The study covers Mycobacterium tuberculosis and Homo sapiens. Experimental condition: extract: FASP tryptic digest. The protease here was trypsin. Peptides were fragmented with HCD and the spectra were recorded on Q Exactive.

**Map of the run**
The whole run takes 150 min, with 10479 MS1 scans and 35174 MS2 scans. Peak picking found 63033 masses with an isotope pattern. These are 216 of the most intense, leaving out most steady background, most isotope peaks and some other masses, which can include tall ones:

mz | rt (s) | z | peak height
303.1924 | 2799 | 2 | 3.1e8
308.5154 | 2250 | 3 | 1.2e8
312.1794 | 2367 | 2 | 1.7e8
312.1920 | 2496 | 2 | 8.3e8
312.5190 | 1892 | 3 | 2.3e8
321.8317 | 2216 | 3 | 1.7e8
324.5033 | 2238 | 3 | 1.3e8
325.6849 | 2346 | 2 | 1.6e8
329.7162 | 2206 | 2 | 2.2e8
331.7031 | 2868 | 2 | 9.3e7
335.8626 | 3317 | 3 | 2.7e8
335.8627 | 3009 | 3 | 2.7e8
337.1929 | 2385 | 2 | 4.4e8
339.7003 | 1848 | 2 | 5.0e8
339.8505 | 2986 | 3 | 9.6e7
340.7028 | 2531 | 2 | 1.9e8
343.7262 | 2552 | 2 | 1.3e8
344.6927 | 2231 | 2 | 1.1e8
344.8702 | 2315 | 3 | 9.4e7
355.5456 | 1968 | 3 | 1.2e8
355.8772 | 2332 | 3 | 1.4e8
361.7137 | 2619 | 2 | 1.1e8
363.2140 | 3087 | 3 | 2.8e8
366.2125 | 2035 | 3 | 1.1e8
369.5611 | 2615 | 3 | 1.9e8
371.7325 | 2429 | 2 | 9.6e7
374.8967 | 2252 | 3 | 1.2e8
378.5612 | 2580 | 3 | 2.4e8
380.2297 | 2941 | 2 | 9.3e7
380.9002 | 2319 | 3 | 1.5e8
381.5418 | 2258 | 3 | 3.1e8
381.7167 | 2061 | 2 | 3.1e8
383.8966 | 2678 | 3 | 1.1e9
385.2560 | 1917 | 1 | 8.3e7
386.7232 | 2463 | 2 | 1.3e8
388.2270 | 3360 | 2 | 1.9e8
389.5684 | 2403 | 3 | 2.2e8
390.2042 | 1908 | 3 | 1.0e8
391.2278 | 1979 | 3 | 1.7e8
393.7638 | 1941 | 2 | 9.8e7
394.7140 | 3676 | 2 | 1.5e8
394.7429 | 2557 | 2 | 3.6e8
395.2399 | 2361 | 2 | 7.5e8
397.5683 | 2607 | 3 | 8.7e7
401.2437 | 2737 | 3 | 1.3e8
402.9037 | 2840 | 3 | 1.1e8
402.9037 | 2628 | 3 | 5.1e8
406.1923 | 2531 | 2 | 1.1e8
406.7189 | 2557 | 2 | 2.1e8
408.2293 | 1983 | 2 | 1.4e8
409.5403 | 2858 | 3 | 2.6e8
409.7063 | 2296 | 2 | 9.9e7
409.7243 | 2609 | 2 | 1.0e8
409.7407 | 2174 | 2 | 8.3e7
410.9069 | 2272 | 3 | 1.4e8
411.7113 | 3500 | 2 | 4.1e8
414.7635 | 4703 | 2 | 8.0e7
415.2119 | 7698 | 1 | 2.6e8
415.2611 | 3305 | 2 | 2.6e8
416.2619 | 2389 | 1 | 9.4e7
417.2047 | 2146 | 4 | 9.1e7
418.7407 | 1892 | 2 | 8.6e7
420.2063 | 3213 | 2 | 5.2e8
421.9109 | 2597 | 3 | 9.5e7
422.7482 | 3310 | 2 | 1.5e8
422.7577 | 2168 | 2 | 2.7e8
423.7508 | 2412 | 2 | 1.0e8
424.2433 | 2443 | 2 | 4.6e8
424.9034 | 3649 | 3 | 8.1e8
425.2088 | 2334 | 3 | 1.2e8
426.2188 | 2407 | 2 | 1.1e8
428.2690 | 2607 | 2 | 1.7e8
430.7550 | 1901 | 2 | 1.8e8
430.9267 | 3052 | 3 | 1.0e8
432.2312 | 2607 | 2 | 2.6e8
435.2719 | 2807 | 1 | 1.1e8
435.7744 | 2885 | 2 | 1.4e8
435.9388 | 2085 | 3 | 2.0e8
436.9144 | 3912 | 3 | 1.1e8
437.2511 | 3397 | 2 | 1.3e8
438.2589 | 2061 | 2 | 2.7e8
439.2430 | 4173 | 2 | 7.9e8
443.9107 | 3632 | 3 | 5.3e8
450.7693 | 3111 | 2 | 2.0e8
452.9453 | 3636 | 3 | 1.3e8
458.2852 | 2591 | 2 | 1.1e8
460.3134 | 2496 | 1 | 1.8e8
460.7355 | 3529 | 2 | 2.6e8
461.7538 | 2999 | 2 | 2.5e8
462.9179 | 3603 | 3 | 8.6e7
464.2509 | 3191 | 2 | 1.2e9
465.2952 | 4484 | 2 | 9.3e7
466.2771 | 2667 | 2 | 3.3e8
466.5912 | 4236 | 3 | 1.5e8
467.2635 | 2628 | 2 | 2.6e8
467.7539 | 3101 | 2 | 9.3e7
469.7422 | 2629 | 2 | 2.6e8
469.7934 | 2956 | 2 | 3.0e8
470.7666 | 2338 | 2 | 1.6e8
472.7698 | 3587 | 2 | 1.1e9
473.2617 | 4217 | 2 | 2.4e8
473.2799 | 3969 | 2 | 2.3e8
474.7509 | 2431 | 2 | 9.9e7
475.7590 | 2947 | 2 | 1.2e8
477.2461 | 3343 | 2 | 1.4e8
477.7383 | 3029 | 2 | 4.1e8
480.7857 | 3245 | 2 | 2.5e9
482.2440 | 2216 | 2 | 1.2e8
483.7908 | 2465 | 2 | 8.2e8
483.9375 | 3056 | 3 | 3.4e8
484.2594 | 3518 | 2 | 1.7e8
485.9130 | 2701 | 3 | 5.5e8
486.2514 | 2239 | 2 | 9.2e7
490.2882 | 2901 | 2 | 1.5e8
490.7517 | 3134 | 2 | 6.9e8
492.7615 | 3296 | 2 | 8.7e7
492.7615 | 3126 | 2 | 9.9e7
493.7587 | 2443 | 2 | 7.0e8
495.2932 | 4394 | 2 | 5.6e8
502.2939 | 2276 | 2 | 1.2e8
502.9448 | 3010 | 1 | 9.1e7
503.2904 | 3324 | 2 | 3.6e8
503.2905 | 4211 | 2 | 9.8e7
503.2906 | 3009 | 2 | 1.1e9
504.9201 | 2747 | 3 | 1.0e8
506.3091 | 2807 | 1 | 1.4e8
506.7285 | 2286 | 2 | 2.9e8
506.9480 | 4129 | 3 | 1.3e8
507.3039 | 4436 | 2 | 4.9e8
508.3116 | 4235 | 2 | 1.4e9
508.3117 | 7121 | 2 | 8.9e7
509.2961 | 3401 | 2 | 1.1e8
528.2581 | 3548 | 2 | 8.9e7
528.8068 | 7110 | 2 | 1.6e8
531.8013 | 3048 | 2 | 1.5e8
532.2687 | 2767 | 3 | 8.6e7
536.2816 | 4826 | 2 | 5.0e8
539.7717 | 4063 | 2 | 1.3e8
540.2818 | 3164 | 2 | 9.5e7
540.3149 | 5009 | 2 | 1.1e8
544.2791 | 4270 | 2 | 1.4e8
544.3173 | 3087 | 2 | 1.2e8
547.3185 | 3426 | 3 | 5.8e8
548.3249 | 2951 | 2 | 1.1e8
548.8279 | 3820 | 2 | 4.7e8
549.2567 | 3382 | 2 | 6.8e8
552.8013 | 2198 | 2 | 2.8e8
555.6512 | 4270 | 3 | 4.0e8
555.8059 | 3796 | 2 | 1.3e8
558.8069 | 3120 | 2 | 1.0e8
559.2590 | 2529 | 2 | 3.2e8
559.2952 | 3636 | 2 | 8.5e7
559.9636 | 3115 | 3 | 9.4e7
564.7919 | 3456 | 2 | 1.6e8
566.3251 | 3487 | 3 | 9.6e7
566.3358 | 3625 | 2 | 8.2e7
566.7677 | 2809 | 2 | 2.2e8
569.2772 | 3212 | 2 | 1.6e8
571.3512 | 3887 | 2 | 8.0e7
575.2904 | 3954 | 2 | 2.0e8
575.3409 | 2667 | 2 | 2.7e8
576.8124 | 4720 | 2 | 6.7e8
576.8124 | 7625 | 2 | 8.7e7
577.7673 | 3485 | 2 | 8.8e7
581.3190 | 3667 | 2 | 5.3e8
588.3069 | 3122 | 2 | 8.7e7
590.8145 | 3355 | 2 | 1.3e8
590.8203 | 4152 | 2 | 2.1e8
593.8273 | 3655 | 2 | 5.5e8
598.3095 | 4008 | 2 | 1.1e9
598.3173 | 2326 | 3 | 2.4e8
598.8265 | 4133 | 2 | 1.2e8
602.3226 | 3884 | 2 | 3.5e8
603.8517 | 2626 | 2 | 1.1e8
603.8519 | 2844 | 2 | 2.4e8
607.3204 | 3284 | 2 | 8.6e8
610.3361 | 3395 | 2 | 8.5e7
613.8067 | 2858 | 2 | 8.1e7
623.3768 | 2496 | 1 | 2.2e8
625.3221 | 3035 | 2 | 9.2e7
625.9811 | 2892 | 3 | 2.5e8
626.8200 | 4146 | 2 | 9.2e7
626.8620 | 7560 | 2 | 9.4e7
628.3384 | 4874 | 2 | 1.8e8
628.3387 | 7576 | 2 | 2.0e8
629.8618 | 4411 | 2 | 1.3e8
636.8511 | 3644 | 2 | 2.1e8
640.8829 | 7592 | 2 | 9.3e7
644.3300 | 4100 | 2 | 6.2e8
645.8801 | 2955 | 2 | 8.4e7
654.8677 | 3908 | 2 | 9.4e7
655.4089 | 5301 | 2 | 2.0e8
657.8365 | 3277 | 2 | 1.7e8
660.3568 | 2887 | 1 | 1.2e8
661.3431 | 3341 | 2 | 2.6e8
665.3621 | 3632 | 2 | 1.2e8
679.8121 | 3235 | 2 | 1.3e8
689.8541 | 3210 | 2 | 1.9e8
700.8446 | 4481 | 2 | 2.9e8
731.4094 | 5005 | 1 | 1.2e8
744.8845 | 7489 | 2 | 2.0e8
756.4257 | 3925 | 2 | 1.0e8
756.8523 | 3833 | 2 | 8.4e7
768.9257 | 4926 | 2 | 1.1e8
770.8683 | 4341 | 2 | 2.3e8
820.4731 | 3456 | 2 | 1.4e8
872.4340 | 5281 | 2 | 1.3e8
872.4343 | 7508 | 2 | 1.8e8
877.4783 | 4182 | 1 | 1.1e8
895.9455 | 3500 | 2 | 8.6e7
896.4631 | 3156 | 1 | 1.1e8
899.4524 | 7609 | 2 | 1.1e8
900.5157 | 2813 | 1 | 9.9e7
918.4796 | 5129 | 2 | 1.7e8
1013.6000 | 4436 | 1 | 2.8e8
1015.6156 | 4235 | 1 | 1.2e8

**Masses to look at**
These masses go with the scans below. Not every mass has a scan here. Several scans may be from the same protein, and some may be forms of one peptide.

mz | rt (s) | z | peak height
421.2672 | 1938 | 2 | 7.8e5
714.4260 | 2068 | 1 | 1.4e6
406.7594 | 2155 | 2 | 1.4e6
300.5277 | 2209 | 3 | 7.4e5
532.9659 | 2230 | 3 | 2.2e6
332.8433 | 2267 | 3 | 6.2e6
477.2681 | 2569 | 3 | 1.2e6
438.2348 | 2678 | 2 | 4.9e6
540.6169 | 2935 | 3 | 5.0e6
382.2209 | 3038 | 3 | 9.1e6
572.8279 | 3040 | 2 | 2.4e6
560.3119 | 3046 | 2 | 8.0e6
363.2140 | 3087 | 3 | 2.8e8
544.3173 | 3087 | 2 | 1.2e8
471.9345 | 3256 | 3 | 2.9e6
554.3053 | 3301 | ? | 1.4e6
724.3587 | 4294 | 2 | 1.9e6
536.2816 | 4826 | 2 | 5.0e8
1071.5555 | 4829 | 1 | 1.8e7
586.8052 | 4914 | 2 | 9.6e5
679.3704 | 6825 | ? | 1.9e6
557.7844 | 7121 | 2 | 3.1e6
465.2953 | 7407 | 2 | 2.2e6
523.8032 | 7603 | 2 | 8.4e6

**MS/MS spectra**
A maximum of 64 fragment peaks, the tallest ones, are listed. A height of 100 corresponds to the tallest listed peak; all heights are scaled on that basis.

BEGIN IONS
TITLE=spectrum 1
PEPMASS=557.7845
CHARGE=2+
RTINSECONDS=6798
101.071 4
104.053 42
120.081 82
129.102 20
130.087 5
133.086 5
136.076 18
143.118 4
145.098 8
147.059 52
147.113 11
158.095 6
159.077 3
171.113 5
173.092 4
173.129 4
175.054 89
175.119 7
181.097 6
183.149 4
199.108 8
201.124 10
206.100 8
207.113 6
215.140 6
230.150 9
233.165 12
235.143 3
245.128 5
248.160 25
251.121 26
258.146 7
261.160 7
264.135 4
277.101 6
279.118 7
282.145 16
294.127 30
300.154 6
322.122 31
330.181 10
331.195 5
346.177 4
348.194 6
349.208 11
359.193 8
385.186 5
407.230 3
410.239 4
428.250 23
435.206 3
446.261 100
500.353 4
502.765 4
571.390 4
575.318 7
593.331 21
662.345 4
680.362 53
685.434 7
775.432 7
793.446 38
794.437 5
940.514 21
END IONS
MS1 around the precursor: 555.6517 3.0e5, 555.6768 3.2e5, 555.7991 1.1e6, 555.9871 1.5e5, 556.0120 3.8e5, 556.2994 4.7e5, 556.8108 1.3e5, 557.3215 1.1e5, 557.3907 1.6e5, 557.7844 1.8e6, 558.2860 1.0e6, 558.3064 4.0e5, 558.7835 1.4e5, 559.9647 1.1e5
Putative peptide: (carb)-MFLSFPTTK
Probability: 90%
Peak assignments: y4 = 446.261; b1 = 175.054; Imm-F = 120.081; y6 = 680.362; a1 = 147.059; Imm-M = 104.053; y7 = 793.446; b2 = 322.122; a2 = 294.127; y2 = 248.160; y4-18 = 428.250; y8 = 940.514; y5 = 593.331; y1-18 = 129.102; int(PTT-18) = 282.145; int(FL-28) = 233.165; y3 = 349.208; y1 = 147.113; int(FLS-18) = 330.181; int(LS) = 201.124; y2-18 = 230.150; int(PT) = 199.108; y5-18 = 575.318; int(FL) = 261.160; y7-18 = 775.432; int(PT-18) = 181.097; int(FLS) = 348.194; int(PTT) = 300.154; y1-17 = 130.087; y3-18 = 331.195; int(PT-28) = 171.113; int(FP) = 245.128; y6-18 = 662.345; int(LS-28) = 173.129; int(FPT) = 346.177; b3 = 435.206

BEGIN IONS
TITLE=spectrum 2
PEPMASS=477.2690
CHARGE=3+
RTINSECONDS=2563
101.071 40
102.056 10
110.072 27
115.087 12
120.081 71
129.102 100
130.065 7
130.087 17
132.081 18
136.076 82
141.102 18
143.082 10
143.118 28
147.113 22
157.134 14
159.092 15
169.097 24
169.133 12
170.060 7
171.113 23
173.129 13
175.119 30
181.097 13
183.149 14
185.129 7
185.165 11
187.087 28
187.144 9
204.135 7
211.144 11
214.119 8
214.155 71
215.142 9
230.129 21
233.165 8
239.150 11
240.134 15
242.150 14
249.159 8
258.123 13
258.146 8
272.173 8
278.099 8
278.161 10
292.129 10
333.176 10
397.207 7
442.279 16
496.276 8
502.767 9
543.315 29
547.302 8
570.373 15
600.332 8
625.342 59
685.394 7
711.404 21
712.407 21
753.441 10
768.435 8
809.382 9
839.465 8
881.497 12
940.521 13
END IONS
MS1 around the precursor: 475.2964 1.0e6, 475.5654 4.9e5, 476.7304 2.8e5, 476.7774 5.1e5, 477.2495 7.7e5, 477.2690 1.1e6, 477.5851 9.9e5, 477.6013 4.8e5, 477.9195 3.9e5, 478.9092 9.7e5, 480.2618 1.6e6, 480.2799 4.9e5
Putative peptide: VAAALTAM(ox)DKPLGR
Probability: 90%
Peak assignments: a3 = 214.155; y1 = 175.119; a2 = 143.118; b2 = 171.113; y4 = 442.279; y5 = 570.373; b3 = 242.150; y9-64 = 940.521; y9^2+ = 502.767; y7-64 = 768.435; y6 = 685.394

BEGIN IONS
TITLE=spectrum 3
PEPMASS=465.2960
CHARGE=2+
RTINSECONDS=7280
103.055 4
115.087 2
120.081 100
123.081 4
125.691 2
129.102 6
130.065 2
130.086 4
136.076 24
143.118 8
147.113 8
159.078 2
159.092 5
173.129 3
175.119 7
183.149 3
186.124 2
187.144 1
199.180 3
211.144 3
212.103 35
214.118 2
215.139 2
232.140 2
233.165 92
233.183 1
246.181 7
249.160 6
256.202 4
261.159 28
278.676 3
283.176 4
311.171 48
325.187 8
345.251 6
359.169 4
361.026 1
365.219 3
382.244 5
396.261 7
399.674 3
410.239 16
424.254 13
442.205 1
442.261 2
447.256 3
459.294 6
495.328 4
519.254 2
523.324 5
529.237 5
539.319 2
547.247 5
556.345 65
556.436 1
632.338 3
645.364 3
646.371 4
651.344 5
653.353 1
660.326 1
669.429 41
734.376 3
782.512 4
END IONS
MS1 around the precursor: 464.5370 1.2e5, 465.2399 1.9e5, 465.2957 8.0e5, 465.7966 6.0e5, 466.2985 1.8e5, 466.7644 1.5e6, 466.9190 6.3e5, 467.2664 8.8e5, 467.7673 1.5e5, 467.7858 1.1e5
Putative peptide: FIIPNVVK
Probability: 99%
Peak assignments: Imm-F = 120.081; a2 = 233.165; y5 = 556.345; int(PNV) = 311.171; y6 = 669.429; int(PN) = 212.103; b2 = 261.159; int(PNVV) = 410.239; int(IPNV) = 424.254; int(IPN) = 325.187; y1 = 147.113; y2 = 246.181; y3 = 345.251; y1-18 = 129.102; y4 = 459.294; y7 = 782.512; y1-17 = 130.086; y5^2+ = 278.676; int(IP) = 211.144; int(IP-28) = 183.149; y4-17 = 442.261; int(NV) = 214.118; int(NV-28) = 186.124; y5-17 = 539.319

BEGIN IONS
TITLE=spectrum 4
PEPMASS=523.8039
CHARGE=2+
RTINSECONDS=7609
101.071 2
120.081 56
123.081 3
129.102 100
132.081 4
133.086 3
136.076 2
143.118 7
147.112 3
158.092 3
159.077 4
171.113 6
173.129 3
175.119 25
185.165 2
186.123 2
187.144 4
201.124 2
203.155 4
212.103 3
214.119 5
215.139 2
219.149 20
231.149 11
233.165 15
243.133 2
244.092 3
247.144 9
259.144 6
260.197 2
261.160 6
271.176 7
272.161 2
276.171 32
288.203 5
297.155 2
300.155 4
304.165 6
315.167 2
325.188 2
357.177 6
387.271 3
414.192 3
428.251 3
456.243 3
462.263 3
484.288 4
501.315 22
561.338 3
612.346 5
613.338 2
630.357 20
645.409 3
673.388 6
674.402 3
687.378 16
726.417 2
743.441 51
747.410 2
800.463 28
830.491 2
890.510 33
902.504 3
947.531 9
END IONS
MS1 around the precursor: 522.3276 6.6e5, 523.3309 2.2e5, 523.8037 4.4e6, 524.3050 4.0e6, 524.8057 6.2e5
Putative peptide: (cam)-VFLENVIR
Probability: 75%
Peak assignments: a1 = 129.102; Imm-F = 120.081; y6 = 743.441; y7 = 890.510; a2 = 276.171; y1 = 175.119; y4 = 501.315; y5 = 630.357; int(FL-28) = 233.165; y2-17 = 271.176; int(FL) = 261.160; b2 = 304.165; int(LEN) = 357.177; y5-18 = 612.346; y2 = 288.203; int(NV) = 214.119; y4-17 = 484.288; y3 = 387.271; y1-17 = 158.092; int(LENV) = 456.243; int(EN) = 244.092; int(LE) = 243.133; int(NV-28) = 186.123; int(LE-28) = 215.139; y6-17 = 726.417

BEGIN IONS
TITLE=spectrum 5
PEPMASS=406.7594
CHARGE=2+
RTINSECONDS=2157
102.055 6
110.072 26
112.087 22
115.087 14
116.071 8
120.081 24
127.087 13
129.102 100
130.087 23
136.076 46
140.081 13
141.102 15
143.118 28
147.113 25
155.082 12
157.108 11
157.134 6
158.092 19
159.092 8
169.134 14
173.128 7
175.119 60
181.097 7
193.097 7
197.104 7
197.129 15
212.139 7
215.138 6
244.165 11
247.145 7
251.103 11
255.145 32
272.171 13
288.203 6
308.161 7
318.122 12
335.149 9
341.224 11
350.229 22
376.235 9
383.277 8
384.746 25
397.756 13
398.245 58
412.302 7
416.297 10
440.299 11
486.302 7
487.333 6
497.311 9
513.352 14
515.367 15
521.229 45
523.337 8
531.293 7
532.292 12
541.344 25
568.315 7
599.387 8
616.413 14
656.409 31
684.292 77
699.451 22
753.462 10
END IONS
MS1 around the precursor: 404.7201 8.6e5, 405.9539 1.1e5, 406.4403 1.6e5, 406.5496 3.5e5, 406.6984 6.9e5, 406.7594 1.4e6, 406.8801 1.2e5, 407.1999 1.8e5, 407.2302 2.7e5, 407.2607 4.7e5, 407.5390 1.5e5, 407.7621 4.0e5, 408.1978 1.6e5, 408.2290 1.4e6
Putative peptide: RGILTPR
Probability: 99%
Peak assignments: y1 = 175.119; prec-17^2+ = 398.245; y2-17 = 255.145; y6 = 656.409; b5 = 541.344; Imm-R-17 = 112.087; y1-17 = 158.092; a5 = 513.352; y2 = 272.171; prec-18^2+ = 397.756; b4 = 440.299; y1-18 = 157.108; b5-18 = 523.337; y5 = 599.387; b2-17 = 197.104; b4-17^2+ = 212.139; y4 = 486.302; a4 = 412.302

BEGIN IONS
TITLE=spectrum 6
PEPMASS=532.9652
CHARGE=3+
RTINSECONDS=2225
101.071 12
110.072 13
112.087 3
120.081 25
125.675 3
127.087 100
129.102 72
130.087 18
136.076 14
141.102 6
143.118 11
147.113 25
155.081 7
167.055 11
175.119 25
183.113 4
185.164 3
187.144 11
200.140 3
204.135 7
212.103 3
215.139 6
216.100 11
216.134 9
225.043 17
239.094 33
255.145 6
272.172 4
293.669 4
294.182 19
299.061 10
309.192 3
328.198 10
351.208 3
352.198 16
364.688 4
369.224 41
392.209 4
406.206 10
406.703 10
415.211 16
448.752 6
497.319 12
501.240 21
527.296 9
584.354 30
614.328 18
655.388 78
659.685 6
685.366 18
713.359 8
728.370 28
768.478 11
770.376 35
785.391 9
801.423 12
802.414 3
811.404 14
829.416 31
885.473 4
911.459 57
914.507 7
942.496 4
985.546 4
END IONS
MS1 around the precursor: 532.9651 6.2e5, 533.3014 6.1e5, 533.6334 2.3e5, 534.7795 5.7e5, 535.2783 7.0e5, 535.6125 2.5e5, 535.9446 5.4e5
Putative peptide: SRQELNTIASKPPR
Probability: 99%
Peak assignments: y6 = 655.388; y3 = 369.224; b7 = 829.416; y5 = 584.354; b6 = 728.370; y1 = 175.119; b4 = 501.240; b5 = 614.328; y3-17 = 352.198; b7^2+ = 415.211; b7-18 = 811.404; Imm-Q = 101.071; y4 = 497.319; a7 = 801.423; y7 = 768.478; b7-18^2+ = 406.206; y6^2+ = 328.198; b7-17^2+ = 406.703; prec-17^3+ = 527.296; a8 = 914.507; y2-17 = 255.145; b6^2+ = 364.688; y2 = 272.172; b8 = 942.496; Imm-R-17 = 112.087

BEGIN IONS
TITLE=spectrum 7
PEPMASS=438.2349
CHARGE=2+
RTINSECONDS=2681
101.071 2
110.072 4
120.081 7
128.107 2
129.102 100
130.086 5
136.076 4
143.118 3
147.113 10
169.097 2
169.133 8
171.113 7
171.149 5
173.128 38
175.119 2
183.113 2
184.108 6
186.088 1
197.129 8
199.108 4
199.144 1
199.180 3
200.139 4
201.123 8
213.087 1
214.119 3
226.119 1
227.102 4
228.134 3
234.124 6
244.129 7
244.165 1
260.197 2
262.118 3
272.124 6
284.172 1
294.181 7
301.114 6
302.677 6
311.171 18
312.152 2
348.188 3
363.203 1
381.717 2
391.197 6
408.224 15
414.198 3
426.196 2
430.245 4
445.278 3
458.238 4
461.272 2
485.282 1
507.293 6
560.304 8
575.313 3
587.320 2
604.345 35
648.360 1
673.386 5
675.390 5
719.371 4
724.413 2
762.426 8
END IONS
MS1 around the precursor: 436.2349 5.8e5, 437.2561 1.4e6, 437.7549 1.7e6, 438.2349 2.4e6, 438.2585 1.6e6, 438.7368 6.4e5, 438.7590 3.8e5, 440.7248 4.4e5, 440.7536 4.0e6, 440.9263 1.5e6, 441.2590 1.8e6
Putative peptide: (cam)-VDPVNFK
Probability: 85%
Peak assignments: a1 = 129.102; y5 = 604.345; int(PVN) = 311.171; y3 = 408.224; y1 = 147.113; int(PV) = 197.129; int(PV-28) = 169.133; Imm-F = 120.081; y2 = 294.181; a2 = 244.129; b2 = 272.124; y3-17 = 391.197; y5^2+ = 302.677; int(NF-28) = 234.124; y4 = 507.293; y1-17 = 130.086; int(PVNF) = 458.238; y6 = 719.371; int(NF) = 262.118; int(VN) = 214.119; int(DPVN) = 426.196; y5-17 = 587.320; int(DP) = 213.087

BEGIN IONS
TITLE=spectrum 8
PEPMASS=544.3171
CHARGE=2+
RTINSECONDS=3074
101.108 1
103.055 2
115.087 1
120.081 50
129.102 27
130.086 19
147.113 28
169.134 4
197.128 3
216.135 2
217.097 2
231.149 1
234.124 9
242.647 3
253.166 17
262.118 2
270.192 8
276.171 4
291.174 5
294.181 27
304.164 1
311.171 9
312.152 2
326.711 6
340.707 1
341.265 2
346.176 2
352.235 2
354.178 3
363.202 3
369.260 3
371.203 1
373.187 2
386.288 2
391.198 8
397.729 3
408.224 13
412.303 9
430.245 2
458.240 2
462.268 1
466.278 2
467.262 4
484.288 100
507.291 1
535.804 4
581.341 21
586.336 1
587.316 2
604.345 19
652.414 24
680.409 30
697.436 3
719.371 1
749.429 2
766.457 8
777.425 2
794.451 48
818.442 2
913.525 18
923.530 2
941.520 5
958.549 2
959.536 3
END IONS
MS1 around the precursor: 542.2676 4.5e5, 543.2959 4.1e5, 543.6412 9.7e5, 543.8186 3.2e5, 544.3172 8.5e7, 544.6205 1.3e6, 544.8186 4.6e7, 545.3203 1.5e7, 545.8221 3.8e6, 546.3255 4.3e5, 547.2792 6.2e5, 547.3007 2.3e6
Compared with scan 7, the neutral mass is about 212.16 Da heavier. Shared peaks include that scan's y1, y2, y3, y4, y5 and y6. Shifted by that mass: scan 7's b2 to 484.288 (b4 here).
Putative peptide: LRVDPVNFK
Probability: 99%
Peak assignments: b4 = 484.288; Imm-F = 120.081; b7 = 794.451; b6 = 680.409; y1 = 147.113; y1-18 = 129.102; y2 = 294.181; a6 = 652.414; b5 = 581.341; y1-17 = 130.086; y5 = 604.345; a8 = 913.525; b2-17 = 253.166; y3 = 408.224; int(PVN) = 311.171; int(NF-28) = 234.124; a7 = 766.457; y3-17 = 391.198; b2 = 270.192; b5^2+ = 291.174; b8 = 941.520; prec-17^2+ = 535.804; int(PV-28) = 169.134; y2-18 = 276.171; b4-17 = 467.262; b3 = 369.260; int(PV) = 197.128; b4^2+ = 242.647; b7^2+ = 397.729; int(NF) = 262.118; a3 = 341.265; b7-17 = 777.425; y5-17 = 587.316; int(PVNF) = 458.240; b4-18 = 466.278; y7 = 818.442; b3-17 = 352.235; int(VDP) = 312.152; b6^2+ = 340.707; y6 = 719.371; y4 = 507.291; Imm-K = 101.108; int(RVD) = 371.203

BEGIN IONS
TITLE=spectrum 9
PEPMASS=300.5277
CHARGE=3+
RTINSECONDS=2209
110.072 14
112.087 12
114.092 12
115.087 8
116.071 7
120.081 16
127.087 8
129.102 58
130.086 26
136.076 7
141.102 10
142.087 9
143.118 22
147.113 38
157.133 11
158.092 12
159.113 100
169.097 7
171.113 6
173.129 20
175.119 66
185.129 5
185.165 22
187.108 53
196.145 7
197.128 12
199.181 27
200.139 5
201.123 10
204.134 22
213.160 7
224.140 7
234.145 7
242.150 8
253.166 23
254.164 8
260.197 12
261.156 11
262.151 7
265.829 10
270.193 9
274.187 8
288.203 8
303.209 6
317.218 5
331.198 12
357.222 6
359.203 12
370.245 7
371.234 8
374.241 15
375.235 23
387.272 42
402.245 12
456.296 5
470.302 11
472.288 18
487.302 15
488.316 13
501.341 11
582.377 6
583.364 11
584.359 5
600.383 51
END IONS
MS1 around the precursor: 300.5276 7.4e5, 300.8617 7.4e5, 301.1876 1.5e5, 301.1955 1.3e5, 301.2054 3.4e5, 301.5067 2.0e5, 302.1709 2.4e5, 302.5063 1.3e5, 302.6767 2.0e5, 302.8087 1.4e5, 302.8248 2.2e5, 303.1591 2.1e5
Putative peptide: ISVIRPSK
Probability: 90%
Peak assignments: y1-18 = 129.102; y5 = 600.383; y1 = 147.113; y1-17 = 130.086; a2 = 173.129; y4 = 487.302; Imm-R-17 = 112.087; y3 = 331.198; b2 = 201.123; y2 = 234.145; y5-18 = 582.377

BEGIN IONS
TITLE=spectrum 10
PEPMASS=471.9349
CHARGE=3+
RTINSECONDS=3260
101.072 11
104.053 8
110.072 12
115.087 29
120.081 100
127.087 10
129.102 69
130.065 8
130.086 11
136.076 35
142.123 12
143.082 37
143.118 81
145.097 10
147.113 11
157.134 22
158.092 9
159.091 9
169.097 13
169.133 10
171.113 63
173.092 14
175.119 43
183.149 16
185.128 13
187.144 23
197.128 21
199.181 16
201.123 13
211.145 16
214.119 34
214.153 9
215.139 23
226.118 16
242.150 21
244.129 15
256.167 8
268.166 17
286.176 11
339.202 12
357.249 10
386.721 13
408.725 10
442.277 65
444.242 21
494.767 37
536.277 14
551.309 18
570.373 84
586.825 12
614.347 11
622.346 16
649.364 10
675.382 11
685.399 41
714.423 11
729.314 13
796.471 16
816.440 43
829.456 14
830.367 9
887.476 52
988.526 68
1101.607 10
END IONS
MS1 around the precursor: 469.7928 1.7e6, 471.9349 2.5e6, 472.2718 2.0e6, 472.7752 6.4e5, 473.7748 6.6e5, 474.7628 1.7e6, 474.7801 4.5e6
Relative to scan 2, the neutral mass is about 16.00 Da lighter. Shared peaks include scan 2's b2, b3, y1, y4, y5 and y6. Shifted by that mass, divided by the ion's charge: that scan's y9^2+ to 494.767.
Putative peptide: VAAALTAMDKPLGR
Probability: 99%
Peak assignments: y5 = 570.373; a2 = 143.118; y9 = 988.526; y4 = 442.277; b2 = 171.113; y8 = 887.476; y7 = 816.440; y1 = 175.119; y6 = 685.399; int(AA) = 143.082; y9^2+ = 494.767; int(AAA) = 214.119; int(AA-28) = 115.087; int(LT) = 215.139; int(LT-28) = 187.144; int(AL-28) = 157.134; b3 = 242.150; int(LT-18) = 197.128; y8^2+ = 444.242; y10^2+ = 551.309; int(PLG) = 268.166; int(PL-28) = 183.149; int(PL) = 211.145; y12^2+ = 622.346; int(DK) = 244.129; int(TA) = 173.092; int(AL) = 185.128; y11^2+ = 586.825; int(ALT) = 286.176; int(TA-28) = 145.097; y7^2+ = 408.725; y10 = 1101.607; y1-17 = 158.092; a3 = 214.153; Imm-M = 104.053; int(AAL) = 256.167

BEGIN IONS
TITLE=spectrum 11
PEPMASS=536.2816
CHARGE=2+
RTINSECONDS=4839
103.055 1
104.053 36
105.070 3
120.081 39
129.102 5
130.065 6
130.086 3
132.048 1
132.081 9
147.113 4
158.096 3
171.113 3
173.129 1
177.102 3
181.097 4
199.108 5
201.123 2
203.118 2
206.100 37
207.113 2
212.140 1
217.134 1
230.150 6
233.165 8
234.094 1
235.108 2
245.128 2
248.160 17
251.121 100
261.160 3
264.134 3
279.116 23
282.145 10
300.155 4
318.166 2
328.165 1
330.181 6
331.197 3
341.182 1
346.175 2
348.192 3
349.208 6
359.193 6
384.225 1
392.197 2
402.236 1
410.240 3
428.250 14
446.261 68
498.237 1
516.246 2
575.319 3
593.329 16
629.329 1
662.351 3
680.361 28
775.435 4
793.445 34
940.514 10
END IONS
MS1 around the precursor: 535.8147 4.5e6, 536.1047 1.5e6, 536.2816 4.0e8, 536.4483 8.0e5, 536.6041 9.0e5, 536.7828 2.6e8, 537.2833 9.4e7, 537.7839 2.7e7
Compared with scan 1, the neutral mass is about 43.01 Da lighter. Recurring here: that scan's y1, y2, y3, y4, y5, y6, y7 and y8. Shifted by that mass: that scan's b2 to 279.116, b3 to 392.197.
Putative peptide: MFLSFPTTK
Probability: 99%
Peak assignments: a2 = 251.121; y4 = 446.261; Imm-F = 120.081; Imm-M = 104.053; y7 = 793.445; y6 = 680.361; b2 = 279.116; y2 = 248.160; y5 = 593.329; y4-18 = 428.250; y8 = 940.514; int(PTT-18) = 282.145; int(FL-28) = 233.165; y3 = 349.208; y2-18 = 230.150; int(FLS-18) = 330.181; y1-18 = 129.102; int(PT) = 199.108; int(PT-18) = 181.097; y1 = 147.113; int(PTT) = 300.155; y7-18 = 775.435; y5-18 = 575.319; int(FLS) = 348.192; int(FL) = 261.160; y3-18 = 331.197; int(PT-28) = 171.113; y6-18 = 662.351; y1-17 = 130.086; int(LS) = 201.123; b3 = 392.197; int(FP) = 245.128; int(SF-28) = 207.113; int(FPT) = 346.175; int(SF) = 235.108; int(FPT-18) = 328.165; int(FP-28) = 217.134; int(LS-28) = 173.129

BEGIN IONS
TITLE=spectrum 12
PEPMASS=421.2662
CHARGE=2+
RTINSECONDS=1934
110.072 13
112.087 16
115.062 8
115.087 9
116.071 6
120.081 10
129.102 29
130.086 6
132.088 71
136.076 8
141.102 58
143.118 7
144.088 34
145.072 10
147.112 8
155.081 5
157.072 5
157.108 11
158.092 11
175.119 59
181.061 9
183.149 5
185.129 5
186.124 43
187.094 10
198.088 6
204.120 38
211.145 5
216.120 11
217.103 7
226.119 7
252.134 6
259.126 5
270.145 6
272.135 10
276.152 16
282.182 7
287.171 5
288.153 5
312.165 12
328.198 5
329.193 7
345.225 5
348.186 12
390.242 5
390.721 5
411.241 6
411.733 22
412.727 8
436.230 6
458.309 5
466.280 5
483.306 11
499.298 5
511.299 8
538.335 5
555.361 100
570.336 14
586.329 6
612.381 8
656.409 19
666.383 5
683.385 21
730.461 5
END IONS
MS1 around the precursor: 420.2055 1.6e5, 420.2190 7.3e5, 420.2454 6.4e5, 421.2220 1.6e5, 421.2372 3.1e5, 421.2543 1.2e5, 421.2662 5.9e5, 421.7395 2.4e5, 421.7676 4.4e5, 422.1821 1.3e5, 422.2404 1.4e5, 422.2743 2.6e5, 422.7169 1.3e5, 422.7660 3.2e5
Putative peptide: (cam)-KTPIAVR
Probability: 65%
Runners-up: K(cam)TPIAVR (20%)
Peak assignments (best match): y5 = 555.361; y1 = 175.119; b1 = 186.124; y6 = 656.409; Imm-R-17 = 112.087; y1-17 = 158.092; y1-18 = 157.108; int(PIA) = 282.182; b2-17 = 270.145; y3 = 345.225; b2 = 287.171; y5-17 = 538.335; y4 = 458.309; y3-17 = 328.198

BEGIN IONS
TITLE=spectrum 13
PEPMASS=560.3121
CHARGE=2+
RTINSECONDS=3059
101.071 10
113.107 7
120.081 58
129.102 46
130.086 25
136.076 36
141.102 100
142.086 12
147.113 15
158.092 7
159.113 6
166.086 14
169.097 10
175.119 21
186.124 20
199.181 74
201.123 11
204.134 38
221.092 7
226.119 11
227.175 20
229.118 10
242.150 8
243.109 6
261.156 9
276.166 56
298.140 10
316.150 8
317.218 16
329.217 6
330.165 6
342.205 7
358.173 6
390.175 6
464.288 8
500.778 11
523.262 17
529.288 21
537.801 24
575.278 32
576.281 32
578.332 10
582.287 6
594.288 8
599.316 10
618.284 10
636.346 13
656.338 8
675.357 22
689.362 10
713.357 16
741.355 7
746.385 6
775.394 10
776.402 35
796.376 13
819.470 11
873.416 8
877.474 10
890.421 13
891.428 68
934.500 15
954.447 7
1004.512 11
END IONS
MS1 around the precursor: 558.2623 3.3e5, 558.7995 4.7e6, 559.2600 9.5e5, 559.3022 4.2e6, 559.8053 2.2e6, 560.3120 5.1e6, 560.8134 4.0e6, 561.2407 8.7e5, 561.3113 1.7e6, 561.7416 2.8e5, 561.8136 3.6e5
Putative peptide: unassigned

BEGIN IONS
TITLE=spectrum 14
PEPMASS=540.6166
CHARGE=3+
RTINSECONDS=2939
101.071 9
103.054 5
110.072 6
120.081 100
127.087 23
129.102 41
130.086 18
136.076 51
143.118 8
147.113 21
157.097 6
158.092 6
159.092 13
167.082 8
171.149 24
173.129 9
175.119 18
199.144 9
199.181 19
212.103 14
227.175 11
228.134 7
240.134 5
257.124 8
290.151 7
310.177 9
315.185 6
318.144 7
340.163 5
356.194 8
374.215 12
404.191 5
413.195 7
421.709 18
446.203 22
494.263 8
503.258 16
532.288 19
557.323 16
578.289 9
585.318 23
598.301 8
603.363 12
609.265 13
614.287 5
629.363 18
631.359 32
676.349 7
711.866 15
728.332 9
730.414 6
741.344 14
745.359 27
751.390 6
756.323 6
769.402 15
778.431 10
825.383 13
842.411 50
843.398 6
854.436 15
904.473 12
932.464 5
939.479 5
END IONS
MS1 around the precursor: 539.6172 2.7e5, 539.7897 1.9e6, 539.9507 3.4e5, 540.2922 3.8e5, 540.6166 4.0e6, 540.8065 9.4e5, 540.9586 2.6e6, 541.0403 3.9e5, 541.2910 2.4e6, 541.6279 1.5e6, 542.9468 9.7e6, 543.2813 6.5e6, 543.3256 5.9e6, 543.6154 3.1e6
Putative peptide: KFGGAAVFPNQEQAR
Probability: 99%
Peak assignments: Imm-F = 120.081; y7 = 842.411; b7 = 631.359; y6 = 745.359; b6 = 532.288; y1 = 175.119; y7^2+ = 421.709; y4 = 503.258; y7-17 = 825.383; a7 = 603.363; y3 = 374.215; b8 = 778.431; Imm-Q = 101.071; y6-17 = 728.332; int(GGAA) = 257.124; y7-17^2+ = 413.195; b3-18 = 315.185; y1-17 = 158.092; y5-17 = 614.287; int(PNQ) = 340.163

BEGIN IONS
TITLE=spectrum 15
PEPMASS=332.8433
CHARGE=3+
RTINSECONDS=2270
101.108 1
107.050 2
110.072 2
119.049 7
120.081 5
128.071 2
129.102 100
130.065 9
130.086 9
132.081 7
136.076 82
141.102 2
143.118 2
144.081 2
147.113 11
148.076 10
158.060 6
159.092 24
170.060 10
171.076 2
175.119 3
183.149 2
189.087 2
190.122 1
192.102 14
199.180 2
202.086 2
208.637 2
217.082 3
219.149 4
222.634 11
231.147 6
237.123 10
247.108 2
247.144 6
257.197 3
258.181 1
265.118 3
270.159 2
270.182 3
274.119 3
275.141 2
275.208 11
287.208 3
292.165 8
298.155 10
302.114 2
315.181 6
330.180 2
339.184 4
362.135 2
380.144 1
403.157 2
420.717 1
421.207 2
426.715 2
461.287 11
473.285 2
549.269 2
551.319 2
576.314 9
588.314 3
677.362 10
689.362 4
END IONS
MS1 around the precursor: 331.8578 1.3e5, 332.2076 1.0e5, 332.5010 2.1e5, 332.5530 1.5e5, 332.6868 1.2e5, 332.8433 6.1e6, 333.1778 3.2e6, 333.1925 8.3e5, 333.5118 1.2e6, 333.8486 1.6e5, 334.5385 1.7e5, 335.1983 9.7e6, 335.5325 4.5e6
Putative peptide: FATTSGEKR
Probability: 30%
Peak assignments: y6 = 677.362; y5 = 576.314; a3 = 292.165; Imm-F = 120.081; y6^2+ = 339.184; y1 = 175.119; b4 = 421.207; y6-18^2+ = 330.180; Imm-K = 101.108

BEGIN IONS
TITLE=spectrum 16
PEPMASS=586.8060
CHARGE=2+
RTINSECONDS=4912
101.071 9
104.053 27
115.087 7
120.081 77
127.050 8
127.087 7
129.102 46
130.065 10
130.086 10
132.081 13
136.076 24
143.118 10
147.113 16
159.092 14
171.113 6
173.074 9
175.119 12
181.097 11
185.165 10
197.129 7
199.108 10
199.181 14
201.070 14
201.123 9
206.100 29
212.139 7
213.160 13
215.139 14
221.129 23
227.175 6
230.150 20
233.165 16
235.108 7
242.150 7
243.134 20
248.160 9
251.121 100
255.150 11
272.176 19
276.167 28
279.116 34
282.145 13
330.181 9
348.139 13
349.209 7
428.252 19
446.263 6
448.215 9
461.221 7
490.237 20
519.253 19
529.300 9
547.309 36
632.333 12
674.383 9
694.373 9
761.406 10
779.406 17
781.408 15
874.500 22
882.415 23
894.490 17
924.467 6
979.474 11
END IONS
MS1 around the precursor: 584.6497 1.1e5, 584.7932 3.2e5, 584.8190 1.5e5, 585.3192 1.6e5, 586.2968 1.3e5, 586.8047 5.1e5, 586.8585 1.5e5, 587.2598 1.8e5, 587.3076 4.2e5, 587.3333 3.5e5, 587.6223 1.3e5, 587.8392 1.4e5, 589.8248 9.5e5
Relative to scan 11, this peptide measures about 101.05 Da heavier. Recurring here: that scan's b2. Shifted by that mass: that scan's y1 to 248.160 (y2 here), y2 to 349.209 (y3 here), y4 to 547.309 (y5 here), y5 to 694.373 (y6 here), y6 to 781.408 (y7 here).
Putative peptide: MFLSFPTTKT
Probability: 99%
Peak assignments: a2 = 251.121; Imm-F = 120.081; y5 = 547.309; b2 = 279.116; Imm-M = 104.053; y2-18 = 230.150; int(PTTK) = 428.252; y8 = 894.490; y7 = 781.408; y2 = 248.160; y6 = 694.373; y5-18 = 529.300; b4-18 = 461.221; y3 = 349.209

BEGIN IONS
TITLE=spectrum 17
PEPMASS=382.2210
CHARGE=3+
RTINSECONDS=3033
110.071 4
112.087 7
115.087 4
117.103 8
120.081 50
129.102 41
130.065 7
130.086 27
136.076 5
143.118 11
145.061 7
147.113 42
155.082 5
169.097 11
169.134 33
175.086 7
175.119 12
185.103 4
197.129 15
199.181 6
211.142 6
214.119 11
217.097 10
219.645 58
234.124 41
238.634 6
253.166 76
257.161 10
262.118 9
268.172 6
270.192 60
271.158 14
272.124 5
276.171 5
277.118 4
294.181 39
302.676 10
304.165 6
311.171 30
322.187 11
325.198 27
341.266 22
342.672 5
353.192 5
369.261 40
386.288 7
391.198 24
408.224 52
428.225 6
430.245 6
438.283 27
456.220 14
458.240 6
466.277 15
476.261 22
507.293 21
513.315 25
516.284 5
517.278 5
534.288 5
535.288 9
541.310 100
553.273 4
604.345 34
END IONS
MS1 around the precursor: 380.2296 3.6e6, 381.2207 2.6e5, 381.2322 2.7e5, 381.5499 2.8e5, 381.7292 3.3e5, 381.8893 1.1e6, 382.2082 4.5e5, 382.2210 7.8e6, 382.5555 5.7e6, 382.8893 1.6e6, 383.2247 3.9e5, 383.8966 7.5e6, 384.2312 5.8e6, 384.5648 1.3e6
Against scan 8, the neutral mass is about 57.02 Da heavier. Recurring here: scan 8's b2, b3, y1, y2, y3, y4 and y5. Shifted by that mass, divided by the ion's charge: that scan's b4 to 541.310, b4^2+ to 271.158.
Putative peptide: LRVD(cam)PVNFK
Probability: 90%
Peak assignments: b4 = 541.310; b2-17 = 253.166; b2 = 270.192; y3 = 408.224; Imm-F = 120.081; y1 = 147.113; y1-18 = 129.102; int(NF-28) = 234.124; b3 = 369.261; y2 = 294.181; y5 = 604.345; int(PV-28) = 169.134; b5-17^2+ = 311.171; y1-17 = 130.086; a4 = 513.315; y3-17 = 391.198; a3 = 341.266; y4 = 507.293; int(PV) = 197.129; b4^2+ = 271.158; int(VN) = 214.119; y5^2+ = 302.676; int(NF) = 262.118; Imm-R-17 = 112.087; int(RVD(cam)) = 428.225; int(PVNF) = 458.240; y2-18 = 276.171; int(VD(cam)) = 272.124; y8^2+ = 516.284

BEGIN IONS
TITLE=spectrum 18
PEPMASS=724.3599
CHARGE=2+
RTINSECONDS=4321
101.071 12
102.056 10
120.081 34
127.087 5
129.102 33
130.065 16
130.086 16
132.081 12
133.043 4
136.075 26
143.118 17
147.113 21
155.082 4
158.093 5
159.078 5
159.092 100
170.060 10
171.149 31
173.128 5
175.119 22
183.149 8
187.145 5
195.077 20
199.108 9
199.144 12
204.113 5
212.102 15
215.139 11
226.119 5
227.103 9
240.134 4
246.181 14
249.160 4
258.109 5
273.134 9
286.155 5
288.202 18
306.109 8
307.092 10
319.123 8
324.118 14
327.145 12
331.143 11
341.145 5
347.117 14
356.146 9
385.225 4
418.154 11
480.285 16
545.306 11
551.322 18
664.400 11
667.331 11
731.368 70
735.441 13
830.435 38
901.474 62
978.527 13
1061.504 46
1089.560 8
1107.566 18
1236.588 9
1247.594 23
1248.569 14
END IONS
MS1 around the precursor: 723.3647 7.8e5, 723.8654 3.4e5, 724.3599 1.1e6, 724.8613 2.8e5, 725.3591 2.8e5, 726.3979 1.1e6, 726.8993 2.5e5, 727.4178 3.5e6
Putative peptide: NPEENEAIASFVK
Probability: 99%
Peak assignments: Imm-F = 120.081; y1-18 = 129.102; y1 = 147.113; b2-17 = 195.077; y5 = 551.322; y10 = 1107.566; y4 = 480.285; y1-17 = 130.086; b2 = 212.102; b3-17 = 324.118; y2 = 246.181; y7 = 735.441; y9 = 978.527; y6 = 664.400; y12^2+ = 667.331; Imm-E = 102.056; int(PEE) = 356.146; y10-18 = 1089.560; b3 = 341.145

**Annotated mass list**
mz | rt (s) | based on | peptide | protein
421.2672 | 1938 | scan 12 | (cam)-KTPIAVR (site uncertain) | CAT
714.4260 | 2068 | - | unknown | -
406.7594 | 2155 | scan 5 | RGILTPR | MYH9 (or a close relative)
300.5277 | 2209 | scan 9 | ISVIRPSK | CFB
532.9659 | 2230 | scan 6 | SRQELNTIASKPPR | ITGAM
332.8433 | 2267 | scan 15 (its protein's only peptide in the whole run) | FATTSGEKR (only a guess) | Molecular chaperone HtpG (A0ABD4Q6T0), if the peptide is right (rests on one peptide)
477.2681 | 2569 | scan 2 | VAAALTAM(ox)DKPLGR | TYMP
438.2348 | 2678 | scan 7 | (cam)-VDPVNFK | HBA1 (or a close relative)
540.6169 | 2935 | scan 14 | KFGGAAVFPNQEQAR | TYMP
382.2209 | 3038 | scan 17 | LRVD(cam)PVNFK | HBA1 (or a close relative)
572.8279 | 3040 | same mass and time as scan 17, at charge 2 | LRVD(cam)PVNFK | HBA1 (or a close relative)
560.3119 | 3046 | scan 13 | unknown | -
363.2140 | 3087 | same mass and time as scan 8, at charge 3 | LRVDPVNFK | HBA1 (or a close relative)
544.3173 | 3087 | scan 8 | LRVDPVNFK | HBA1 (or a close relative)
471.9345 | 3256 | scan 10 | VAAALTAMDKPLGR | TYMP
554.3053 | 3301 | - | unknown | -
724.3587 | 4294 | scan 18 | NPEENEAIASFVK | SFTPA1 (or a close relative)
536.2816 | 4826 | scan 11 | MFLSFPTTK | HBA1 (or a close relative)
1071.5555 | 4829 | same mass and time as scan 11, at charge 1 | MFLSFPTTK | HBA1 (or a close relative)
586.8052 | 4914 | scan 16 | MFLSFPTTKT | HBA1 (or a close relative)
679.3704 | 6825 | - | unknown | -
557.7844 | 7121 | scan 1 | (carb)-MFLSFPTTK | HBA1 (or a close relative)
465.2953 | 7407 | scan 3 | FIIPNVVK | LDHA
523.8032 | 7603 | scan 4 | (cam)-VFLENVIR (uncertain) | H4C1, if the peptide is right

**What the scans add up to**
- Scans 1, 7, 8, 11, 16 and 17: 4 peptides of Hemoglobin subunit alpha (HBA1, P69905). These scans cover residues 33-42 and 92-100 of its 142 residues. 2 of the peptides could also come from a close relative.
- Scans 2, 10 and 14: 2 peptides of Thymidine phosphorylase (TYMP, P19971). These scans cover residues 235-249 and 266-279 of its 482 residues.